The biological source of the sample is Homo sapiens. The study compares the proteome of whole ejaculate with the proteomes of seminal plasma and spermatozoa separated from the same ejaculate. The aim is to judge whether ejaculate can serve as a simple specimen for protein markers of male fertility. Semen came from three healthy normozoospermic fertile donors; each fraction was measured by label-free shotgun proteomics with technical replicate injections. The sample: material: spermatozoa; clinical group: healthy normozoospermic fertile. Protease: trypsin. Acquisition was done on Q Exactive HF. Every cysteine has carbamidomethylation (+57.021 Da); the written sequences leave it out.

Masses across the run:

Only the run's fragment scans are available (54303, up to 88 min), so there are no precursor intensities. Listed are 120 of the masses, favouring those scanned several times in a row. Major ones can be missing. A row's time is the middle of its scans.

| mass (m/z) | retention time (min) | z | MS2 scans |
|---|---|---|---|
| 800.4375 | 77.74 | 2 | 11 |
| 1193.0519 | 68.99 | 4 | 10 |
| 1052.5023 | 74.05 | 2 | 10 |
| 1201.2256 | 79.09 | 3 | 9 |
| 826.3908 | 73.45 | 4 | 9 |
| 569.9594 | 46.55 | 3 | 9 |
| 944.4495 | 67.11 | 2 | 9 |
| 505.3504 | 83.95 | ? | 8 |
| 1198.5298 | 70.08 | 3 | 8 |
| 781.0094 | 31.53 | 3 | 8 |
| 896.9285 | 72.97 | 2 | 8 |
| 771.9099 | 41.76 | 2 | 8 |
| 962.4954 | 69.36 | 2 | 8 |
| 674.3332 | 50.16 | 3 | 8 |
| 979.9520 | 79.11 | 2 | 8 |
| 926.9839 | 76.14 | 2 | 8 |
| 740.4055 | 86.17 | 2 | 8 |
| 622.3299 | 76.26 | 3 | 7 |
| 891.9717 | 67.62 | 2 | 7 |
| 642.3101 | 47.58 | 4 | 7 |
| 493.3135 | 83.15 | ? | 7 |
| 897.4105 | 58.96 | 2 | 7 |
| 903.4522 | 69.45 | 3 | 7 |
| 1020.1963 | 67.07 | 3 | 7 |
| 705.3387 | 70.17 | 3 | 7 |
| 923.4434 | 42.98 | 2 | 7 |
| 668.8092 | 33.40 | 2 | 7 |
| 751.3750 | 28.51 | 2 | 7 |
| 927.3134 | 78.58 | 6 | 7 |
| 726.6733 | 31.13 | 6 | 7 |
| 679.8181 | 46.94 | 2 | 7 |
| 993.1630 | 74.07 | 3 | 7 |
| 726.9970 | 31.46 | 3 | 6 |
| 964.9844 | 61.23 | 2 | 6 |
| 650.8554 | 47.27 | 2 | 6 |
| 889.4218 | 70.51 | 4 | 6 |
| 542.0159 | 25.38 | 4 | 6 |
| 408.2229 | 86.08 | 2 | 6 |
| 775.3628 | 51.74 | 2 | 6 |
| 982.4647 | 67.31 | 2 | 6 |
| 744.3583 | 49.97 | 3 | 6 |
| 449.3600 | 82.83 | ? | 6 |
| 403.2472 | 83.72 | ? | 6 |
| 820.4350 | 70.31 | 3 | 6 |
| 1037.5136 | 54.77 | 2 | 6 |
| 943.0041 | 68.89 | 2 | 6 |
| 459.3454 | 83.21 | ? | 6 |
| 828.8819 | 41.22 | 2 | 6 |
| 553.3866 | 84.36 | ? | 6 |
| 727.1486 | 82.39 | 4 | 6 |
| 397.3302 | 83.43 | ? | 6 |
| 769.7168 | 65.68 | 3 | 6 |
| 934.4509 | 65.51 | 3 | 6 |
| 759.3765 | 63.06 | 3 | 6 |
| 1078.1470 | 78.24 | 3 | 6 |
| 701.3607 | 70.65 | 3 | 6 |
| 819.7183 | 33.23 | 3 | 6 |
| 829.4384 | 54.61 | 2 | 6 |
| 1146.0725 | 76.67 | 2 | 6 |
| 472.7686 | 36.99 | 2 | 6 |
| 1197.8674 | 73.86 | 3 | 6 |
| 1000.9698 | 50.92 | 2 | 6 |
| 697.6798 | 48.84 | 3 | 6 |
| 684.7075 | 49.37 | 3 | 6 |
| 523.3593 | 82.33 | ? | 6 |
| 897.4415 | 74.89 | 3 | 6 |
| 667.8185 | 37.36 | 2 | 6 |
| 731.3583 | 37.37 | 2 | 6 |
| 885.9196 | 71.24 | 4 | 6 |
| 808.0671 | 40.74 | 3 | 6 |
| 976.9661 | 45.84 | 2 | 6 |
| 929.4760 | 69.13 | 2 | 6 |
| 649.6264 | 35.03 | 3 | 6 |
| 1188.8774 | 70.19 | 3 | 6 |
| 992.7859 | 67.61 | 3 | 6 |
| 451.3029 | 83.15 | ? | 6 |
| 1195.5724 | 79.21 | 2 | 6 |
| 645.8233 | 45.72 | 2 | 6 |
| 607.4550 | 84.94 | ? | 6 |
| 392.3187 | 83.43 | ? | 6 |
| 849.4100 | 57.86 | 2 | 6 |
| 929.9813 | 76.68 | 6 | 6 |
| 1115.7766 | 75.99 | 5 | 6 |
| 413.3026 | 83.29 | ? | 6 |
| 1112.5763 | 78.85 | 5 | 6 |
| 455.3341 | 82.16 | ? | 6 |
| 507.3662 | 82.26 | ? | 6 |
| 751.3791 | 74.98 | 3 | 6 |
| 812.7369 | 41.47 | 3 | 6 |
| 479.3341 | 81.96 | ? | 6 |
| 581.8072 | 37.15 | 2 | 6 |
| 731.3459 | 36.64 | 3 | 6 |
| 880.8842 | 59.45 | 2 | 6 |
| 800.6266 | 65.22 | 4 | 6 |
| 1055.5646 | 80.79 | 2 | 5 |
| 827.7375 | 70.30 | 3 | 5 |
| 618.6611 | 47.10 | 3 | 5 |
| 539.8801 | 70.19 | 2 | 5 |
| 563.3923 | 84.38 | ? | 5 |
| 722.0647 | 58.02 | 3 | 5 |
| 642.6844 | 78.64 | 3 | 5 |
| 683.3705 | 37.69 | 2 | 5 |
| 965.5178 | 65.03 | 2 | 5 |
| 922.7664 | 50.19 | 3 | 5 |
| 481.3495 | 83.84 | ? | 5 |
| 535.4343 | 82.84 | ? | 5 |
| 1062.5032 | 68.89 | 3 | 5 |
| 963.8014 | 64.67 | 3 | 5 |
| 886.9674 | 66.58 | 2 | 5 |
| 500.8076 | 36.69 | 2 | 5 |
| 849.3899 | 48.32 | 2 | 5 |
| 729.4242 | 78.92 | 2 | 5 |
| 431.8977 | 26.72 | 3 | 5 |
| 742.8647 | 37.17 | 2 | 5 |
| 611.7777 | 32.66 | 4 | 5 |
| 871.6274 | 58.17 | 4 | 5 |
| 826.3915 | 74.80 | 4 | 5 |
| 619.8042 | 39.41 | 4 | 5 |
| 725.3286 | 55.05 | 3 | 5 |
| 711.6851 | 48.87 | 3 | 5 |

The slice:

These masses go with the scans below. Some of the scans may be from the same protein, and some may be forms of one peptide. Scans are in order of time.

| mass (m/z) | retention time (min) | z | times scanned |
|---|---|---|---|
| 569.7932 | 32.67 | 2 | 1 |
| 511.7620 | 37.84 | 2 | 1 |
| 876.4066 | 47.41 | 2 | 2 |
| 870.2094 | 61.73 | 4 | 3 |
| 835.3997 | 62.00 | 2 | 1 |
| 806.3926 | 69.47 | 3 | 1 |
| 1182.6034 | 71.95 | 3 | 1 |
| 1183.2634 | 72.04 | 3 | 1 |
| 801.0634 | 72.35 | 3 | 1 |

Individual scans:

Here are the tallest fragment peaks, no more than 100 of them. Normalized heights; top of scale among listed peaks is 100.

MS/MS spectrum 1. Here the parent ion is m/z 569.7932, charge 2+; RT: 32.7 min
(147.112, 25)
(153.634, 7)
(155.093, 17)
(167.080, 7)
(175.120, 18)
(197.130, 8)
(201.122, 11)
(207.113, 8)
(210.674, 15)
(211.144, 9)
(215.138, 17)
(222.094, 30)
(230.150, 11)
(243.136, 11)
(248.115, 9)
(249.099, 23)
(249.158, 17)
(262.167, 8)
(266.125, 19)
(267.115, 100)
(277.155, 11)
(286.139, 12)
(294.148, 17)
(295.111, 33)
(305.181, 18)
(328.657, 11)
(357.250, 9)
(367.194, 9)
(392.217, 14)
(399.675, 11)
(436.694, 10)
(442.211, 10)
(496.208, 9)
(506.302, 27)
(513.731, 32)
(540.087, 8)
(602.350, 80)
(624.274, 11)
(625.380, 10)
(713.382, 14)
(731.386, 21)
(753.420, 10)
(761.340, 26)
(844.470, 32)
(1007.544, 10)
Matched peaks:
267.115,a2
602.350,y6
295.111,b2
844.470,y8
147.112,y1
731.386,y7
305.181,y3
249.158,int YL-CO
392.217,y4
713.382,y7-H2O
277.155,int YL
201.122,y2-NH3
1007.544,y9
211.144,int PL
Best candidate: MYLEPLSSAK
How sure: 0.99
Source protein: Sperm-associated microtubule inner protein 5 (SPMIP5, Q8WW14)

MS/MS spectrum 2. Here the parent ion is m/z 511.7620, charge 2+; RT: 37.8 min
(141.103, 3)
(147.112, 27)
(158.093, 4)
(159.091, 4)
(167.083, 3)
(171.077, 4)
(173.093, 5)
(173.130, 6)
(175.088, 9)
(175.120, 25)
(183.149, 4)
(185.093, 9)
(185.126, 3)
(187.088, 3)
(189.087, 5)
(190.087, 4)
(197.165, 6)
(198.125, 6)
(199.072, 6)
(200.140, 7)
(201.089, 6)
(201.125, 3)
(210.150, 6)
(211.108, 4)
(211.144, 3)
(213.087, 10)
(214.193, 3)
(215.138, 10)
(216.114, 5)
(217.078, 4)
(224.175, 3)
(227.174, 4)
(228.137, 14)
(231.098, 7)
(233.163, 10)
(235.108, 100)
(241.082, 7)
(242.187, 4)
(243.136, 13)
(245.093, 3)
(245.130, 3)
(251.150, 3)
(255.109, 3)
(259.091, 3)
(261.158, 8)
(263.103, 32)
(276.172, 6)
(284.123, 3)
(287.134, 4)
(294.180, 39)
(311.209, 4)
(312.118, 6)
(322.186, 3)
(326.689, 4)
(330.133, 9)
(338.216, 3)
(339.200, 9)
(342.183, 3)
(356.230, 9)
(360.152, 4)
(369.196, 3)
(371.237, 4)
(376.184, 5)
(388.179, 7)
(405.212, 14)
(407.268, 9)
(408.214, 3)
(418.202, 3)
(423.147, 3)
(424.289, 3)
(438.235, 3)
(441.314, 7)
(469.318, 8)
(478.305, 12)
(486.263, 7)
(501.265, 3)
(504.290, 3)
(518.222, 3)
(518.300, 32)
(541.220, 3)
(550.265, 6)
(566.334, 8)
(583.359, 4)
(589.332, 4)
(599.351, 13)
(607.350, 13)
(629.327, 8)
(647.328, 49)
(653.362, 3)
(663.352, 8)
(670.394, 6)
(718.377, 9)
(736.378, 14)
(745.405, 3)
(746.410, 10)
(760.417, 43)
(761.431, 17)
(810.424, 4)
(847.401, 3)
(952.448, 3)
Matched peaks:
235.108,a2
647.328,y5
760.417,y6
263.103,b2
518.300,y4
175.120,y1
405.212,y3
629.327,y5-H2O
388.179,y3-NH3
376.184,b3
287.134,y2-NH3
158.093,y1-NH3
501.265,y4-NH3
245.093,b2-H2O
Best candidate: DFLEITER
How sure: 0.99
Source protein: Sperm-associated microtubule inner protein 5 (SPMIP5, Q8WW14)

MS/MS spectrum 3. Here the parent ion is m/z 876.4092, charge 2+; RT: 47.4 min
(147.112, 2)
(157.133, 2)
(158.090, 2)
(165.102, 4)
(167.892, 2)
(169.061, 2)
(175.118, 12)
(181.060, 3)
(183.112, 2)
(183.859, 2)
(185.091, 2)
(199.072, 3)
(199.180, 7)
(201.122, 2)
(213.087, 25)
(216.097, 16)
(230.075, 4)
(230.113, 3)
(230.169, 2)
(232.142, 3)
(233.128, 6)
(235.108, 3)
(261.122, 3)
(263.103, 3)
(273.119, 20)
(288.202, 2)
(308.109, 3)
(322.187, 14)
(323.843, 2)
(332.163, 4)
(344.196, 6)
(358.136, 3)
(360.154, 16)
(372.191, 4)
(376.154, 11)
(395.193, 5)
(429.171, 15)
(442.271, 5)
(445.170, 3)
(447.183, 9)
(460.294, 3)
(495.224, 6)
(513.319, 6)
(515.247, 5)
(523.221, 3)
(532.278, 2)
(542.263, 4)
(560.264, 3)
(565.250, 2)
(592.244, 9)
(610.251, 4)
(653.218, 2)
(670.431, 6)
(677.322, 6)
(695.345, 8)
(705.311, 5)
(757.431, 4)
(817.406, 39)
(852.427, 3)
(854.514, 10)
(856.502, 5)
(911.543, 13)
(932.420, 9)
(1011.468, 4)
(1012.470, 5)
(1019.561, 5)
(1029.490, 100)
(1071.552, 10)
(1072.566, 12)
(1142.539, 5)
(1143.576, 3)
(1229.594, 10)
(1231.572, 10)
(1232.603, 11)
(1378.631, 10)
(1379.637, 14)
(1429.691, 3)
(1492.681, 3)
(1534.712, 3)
Matched peaks:
1029.490,y10
817.406,y8
175.118,y1
376.154,b3
1229.594,y12
592.244,b5-H2O
932.420,y9
233.128,a2
495.224,a4
513.319,y5
1012.470,y10-NH3
705.311,b6-H2O
515.247,y10++
610.251,b5
1011.468,y10-H2O
523.221,b4
232.142,y2
261.122,b2
358.136,b3-H2O
158.090,y1-NH3
Best candidate: YPDFSIPDGSCPALGR
How sure: 0.99
Source protein: Sperm-associated microtubule inner protein 5 (SPMIP5, Q8WW14)

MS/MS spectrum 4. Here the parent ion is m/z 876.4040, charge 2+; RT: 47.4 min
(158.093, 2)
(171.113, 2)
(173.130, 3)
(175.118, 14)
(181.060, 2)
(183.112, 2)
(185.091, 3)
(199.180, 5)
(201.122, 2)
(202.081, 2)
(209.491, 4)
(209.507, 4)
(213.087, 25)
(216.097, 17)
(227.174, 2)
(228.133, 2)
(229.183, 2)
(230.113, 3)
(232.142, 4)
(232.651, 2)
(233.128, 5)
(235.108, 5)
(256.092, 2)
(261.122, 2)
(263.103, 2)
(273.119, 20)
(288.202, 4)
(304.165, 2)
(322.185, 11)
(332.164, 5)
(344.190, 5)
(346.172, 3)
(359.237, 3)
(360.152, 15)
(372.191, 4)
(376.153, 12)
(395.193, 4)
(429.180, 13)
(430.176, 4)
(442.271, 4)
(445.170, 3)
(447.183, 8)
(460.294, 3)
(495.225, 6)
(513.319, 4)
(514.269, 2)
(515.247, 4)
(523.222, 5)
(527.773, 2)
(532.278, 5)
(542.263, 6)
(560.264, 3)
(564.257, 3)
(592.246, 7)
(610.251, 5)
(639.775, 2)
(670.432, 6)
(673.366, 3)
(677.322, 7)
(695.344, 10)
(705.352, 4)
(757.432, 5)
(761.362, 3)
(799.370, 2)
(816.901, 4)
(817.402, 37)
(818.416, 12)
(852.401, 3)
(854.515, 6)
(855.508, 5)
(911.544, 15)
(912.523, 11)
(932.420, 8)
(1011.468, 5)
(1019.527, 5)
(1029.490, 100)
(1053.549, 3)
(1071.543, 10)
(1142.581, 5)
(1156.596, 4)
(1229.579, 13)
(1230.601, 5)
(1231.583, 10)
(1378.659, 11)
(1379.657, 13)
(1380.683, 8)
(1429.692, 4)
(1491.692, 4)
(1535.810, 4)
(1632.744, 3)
Same precursor as scan 3 and at about the same time. The peaks in common include scan 3's y1, y2, y5, y8, y9, y10, y10++ and y12.
Matched peaks:
1029.490,y10
817.402,y8
175.118,y1
1229.579,y12
376.153,b3
932.420,y9
592.246,b5-H2O
495.225,a4
233.128,a2
523.222,b4
1011.468,y10-H2O
1142.581,y11
610.251,b5
232.142,y2
1491.692,y14
515.247,y10++
513.319,y5
158.093,y1-NH3
261.122,b2
Best candidate: YPDFSIPDGSCPALGR
How sure: 0.99
Source protein: Sperm-associated microtubule inner protein 5 (SPMIP5, Q8WW14)

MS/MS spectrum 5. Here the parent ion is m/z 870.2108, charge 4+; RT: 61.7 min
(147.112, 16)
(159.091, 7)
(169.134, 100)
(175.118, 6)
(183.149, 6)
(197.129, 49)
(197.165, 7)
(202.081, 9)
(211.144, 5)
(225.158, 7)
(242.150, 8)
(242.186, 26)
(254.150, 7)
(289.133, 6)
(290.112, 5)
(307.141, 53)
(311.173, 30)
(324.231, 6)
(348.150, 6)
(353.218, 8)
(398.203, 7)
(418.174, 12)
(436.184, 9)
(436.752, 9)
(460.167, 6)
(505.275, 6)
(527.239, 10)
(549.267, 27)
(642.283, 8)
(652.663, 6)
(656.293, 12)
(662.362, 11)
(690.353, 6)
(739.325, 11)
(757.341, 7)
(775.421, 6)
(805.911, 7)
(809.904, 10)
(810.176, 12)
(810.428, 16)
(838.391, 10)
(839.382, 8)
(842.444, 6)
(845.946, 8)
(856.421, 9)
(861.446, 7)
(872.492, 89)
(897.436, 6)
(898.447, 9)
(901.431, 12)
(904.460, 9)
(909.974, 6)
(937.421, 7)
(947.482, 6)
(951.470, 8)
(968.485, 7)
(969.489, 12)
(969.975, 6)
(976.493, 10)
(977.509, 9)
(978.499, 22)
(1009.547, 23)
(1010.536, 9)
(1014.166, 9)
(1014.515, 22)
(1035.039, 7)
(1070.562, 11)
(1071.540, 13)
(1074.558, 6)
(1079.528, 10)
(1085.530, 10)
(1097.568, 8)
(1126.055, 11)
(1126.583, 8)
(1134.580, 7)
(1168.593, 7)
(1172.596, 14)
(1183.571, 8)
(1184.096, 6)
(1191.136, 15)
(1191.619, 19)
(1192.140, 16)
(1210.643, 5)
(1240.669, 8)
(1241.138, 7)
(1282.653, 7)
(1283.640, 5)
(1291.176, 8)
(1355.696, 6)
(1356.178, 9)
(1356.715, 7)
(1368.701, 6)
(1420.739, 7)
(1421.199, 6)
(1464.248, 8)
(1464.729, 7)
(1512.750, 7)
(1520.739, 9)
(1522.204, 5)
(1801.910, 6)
Matched peaks:
169.134,int PV-CO
872.492,y7
307.141,y2
197.129,int PV
311.173,int PVN
549.267,y4
242.186,b2
1009.547,y8
978.499,y15++
147.112,y1
1191.136,y19++
1172.596,y9
418.174,y3-H2O
969.489,y15-H2O++
1126.055,y18-NH3++
662.362,y5
1070.562,y17++
202.081,int NS
436.184,y3
1520.739,y25++
1014.166,y25+++
436.752,y7++
1097.568,b10
242.150,int LQ
1240.669,y20++
1291.176,y21++
845.946,y13++
398.203,int PVNS
1134.580,y18++
225.158,b2-NH3
1035.039,y16++
1282.653,y10-H2O
460.167,int NSEE
969.975,y15-NH3++
1355.696,y22++
690.353,y16+++
652.663,y15+++
909.974,y14++
1801.910,y14-NH3
289.133,y2-H2O
505.275,y8++
1283.640,y10-NH3
290.112,y2-NH3
211.144,b4-NH3++
Best candidate: LKPVNSEETVLQALHQYNLQYHPLILECK
How sure: 0.99
Source protein: Sperm-associated microtubule inner protein 5 (SPMIP5, Q8WW14)

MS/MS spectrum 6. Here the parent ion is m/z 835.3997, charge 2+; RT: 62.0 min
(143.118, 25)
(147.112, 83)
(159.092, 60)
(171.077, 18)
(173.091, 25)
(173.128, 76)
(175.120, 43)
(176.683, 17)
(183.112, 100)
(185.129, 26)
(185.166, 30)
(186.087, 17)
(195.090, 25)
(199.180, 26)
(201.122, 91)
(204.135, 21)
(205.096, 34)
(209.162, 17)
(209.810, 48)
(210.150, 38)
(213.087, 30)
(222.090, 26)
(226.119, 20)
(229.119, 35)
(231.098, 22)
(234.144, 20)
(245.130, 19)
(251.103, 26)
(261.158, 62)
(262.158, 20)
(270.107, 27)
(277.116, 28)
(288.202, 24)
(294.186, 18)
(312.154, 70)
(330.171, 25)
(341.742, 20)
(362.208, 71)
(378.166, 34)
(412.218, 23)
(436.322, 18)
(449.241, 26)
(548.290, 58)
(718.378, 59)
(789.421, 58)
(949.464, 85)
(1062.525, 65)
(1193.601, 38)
Matched peaks:
183.112,b2-H2O
201.122,b2
949.464,y9
147.112,y1
173.128,a2
362.208,y4
312.154,b3-H2O
1062.525,y10
261.158,y3
159.092,immonium W
718.378,y7
789.421,y8
548.290,y5
1193.601,y11
378.166,int TEF
213.087,int TE-H2O
330.171,b3
231.098,int TE
204.135,y2
Best candidate: VTEFMLCAGLWTGGK
How sure: 0.90
Source protein: Kallikrein-2 (KLK2, P20151)

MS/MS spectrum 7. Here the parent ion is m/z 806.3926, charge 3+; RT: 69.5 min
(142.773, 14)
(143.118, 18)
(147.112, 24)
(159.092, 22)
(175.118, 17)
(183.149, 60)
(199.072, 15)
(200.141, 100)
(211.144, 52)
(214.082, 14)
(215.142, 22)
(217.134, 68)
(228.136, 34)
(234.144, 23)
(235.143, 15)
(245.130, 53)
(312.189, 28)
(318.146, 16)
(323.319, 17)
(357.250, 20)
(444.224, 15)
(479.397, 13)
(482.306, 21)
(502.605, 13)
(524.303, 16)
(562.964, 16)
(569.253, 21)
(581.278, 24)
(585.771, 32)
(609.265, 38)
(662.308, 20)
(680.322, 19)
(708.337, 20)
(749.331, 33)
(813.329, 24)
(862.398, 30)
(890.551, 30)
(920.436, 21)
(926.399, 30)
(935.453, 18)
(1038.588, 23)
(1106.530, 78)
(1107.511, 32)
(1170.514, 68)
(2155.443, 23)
Matched peaks:
200.141,a2
1106.530,y10-CH4SO
1170.514,y10
609.265,int PGYSGF
228.136,b2
749.331,y7-CH4SO
585.771,y10++
926.399,y8
862.398,y15++
312.189,int PIT
147.112,y1
813.329,y7
234.144,y2
318.146,int PGY
Best candidate: NLPITPGYSGFVPFLSCQGM[Oxidation]SK isolated at M+1
How sure: 0.85
Alternative assignments: anything else (confidence 0.15)
Source protein: Sperm-associated microtubule inner protein 5 (SPMIP5, Q8WW14)

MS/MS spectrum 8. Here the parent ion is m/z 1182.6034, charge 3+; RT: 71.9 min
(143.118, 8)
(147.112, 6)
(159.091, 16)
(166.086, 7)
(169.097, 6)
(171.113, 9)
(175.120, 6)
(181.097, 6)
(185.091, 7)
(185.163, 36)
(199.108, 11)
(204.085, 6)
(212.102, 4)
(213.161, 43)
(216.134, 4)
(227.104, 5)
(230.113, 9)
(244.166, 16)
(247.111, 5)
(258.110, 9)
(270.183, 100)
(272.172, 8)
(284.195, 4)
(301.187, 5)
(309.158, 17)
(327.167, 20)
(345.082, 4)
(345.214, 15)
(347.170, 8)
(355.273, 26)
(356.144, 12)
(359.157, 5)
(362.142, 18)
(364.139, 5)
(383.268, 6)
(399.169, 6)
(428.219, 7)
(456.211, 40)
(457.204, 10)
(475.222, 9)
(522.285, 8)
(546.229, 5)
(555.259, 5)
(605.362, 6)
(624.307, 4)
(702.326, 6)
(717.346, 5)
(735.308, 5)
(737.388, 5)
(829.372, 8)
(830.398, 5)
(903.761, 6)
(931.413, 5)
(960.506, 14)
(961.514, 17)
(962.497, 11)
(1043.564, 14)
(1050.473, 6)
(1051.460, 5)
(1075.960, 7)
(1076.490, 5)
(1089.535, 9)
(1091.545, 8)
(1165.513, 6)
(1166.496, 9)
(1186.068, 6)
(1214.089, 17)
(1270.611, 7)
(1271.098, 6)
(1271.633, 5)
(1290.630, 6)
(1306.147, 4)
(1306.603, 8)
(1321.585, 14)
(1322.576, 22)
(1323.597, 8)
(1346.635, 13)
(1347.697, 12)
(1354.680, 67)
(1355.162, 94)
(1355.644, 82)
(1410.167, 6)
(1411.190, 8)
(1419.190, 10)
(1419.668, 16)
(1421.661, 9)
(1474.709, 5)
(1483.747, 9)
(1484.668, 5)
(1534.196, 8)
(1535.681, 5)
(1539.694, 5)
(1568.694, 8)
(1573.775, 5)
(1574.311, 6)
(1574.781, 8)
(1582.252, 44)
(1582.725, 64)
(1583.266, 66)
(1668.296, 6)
Matched peaks:
270.183,b3
1354.680,y24++
1582.252,y28++
213.161,b2
456.211,int PTQE
185.163,a2
355.273,a4
327.167,int PTQ
1214.089,y21++
309.158,int PTQ-H2O
159.091,immonium W
1043.564,y8
1419.190,y25++
272.172,y2
522.285,y8++
1270.611,y22++
383.268,b4
175.120,y1
1410.167,y25-H2O++
359.157,int TQE
1474.709,y26-NH3++
1573.775,y28-NH3++
1306.147,y23++
Best candidate: VLGLPTQEPALGTTCYASGWGSIE[Methyl]PEEFLRPR
How sure: 0.30
Alternative assignments: anything else (confidence 0.70)
Source protein: Kallikrein-2 (KLK2, P20151), if the peptide is right

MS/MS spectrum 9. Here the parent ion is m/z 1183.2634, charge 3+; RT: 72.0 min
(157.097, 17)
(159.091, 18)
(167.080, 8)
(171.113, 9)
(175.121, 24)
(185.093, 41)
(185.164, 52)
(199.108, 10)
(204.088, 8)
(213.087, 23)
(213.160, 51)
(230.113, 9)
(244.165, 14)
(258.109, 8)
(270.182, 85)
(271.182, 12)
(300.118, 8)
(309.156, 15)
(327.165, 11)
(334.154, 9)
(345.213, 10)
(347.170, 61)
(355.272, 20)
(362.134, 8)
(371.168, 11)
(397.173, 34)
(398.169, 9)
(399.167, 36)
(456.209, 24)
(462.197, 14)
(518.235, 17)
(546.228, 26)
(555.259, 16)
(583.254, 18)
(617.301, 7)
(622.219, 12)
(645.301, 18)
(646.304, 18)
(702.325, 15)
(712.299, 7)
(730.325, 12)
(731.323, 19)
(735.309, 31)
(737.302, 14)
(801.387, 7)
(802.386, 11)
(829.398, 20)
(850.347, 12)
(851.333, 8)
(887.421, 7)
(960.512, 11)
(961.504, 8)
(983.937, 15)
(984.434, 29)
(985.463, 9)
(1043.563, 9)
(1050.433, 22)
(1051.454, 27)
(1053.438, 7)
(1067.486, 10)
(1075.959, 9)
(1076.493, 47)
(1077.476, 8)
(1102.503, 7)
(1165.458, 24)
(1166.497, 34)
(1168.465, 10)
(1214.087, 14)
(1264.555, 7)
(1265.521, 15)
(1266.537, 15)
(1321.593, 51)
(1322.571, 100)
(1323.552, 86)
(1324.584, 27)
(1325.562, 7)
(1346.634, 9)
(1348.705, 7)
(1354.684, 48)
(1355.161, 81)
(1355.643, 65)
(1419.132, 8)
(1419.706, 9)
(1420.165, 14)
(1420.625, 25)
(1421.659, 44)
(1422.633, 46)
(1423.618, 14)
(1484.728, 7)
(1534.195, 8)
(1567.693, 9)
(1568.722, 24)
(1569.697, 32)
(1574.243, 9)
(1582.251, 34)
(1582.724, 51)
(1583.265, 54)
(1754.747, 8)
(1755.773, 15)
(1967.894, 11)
Matched peaks:
270.182,b3
1355.643,y24++
1583.265,y28++
185.164,a2
213.160,b2
1354.684,y11-H2O
1076.493,y18-H2O++
175.121,y1
456.209,int PTQE
159.091,immonium W
309.156,int PTQ-H2O
1420.165,y25++
271.182,y4++
327.165,int PTQ
1346.634,y24-H2O++
1043.563,y8
1574.243,y28-H2O++
Best candidate: VLGLPTQEPALGTTCYASGW[Oxidation]GSIEPEEFLRPR
How sure: 0.35
Alternative assignments: anything else (confidence 0.65)
Source protein: Kallikrein-2 (KLK2, P20151), if the peptide is right

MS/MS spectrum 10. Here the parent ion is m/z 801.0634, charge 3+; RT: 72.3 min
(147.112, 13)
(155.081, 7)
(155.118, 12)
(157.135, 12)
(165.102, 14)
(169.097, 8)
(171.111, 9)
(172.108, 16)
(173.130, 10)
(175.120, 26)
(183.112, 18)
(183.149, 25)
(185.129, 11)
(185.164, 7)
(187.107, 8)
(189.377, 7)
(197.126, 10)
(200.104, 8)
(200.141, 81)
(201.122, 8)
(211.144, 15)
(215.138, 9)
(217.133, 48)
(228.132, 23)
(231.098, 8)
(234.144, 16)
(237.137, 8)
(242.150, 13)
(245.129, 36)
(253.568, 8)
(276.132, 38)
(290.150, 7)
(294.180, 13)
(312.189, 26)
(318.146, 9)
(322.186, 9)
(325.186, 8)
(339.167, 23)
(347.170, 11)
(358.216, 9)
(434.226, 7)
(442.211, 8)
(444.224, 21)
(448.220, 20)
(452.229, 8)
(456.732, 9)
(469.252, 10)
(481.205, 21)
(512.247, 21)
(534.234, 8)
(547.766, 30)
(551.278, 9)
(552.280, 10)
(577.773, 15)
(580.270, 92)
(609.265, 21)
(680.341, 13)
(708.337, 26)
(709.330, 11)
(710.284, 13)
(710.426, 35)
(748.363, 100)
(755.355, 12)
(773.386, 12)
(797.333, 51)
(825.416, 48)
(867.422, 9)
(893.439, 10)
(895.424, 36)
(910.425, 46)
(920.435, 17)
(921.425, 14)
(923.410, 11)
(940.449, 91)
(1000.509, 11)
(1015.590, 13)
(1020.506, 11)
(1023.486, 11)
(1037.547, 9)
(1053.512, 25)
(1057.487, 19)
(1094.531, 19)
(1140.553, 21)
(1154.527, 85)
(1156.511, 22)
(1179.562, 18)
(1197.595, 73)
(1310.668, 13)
Matched peaks:
1154.527,y10
200.141,a2
797.333,y7
910.425,y8
312.189,int PIT
228.132,b2
609.265,int PGYSGF
1057.487,y9
234.144,y2
577.773,y10++
710.284,y6
147.112,y1
294.180,int PIT-H2O
347.170,y3-H2O
1000.509,b10
318.146,int PGY
325.186,b3
Best candidate: NLPITPGYSGFVPFLSCQGMSK isolated at M+1
How sure: 0.90
Source protein: Sperm-associated microtubule inner protein 5 (SPMIP5, Q8WW14)

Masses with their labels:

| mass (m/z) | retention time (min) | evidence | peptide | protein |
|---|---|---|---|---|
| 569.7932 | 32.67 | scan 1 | MYLEPLSSAK | SPMIP5 |
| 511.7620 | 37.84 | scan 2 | DFLEITER | SPMIP5 |
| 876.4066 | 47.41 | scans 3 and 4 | YPDFSIPDGSCPALGR | SPMIP5 |
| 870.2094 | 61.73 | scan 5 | LKPVNSEETVLQALHQYNLQYHPLILECK | SPMIP5 |
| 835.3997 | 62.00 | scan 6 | VTEFMLCAGLWTGGK | KLK2 |
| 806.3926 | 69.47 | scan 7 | NLPITPGYSGFVPFLSCQGM[Oxidation]SK isolated at M+1 | SPMIP5 |
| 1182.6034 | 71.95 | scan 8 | VLGLPTQEPALGTTCYASGWGSIE[Methyl]PEEFLRPR (only a guess) | KLK2, if the peptide is right |
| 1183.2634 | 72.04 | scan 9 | VLGLPTQEPALGTTCYASGW[Oxidation]GSIEPEEFLRPR (only a guess) | KLK2, if the peptide is right |
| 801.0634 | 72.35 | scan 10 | NLPITPGYSGFVPFLSCQGMSK isolated at M+1 | SPMIP5 |

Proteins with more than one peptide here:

- Scans 1, 2, 3, 4, 5, 7 and 10: 5 peptides of Sperm-associated microtubule inner protein 5 (SPMIP5, Q8WW14). These scans cover residues 10-31, 66-94, 136-143, 180-195 and 221-230 of its 234 residues.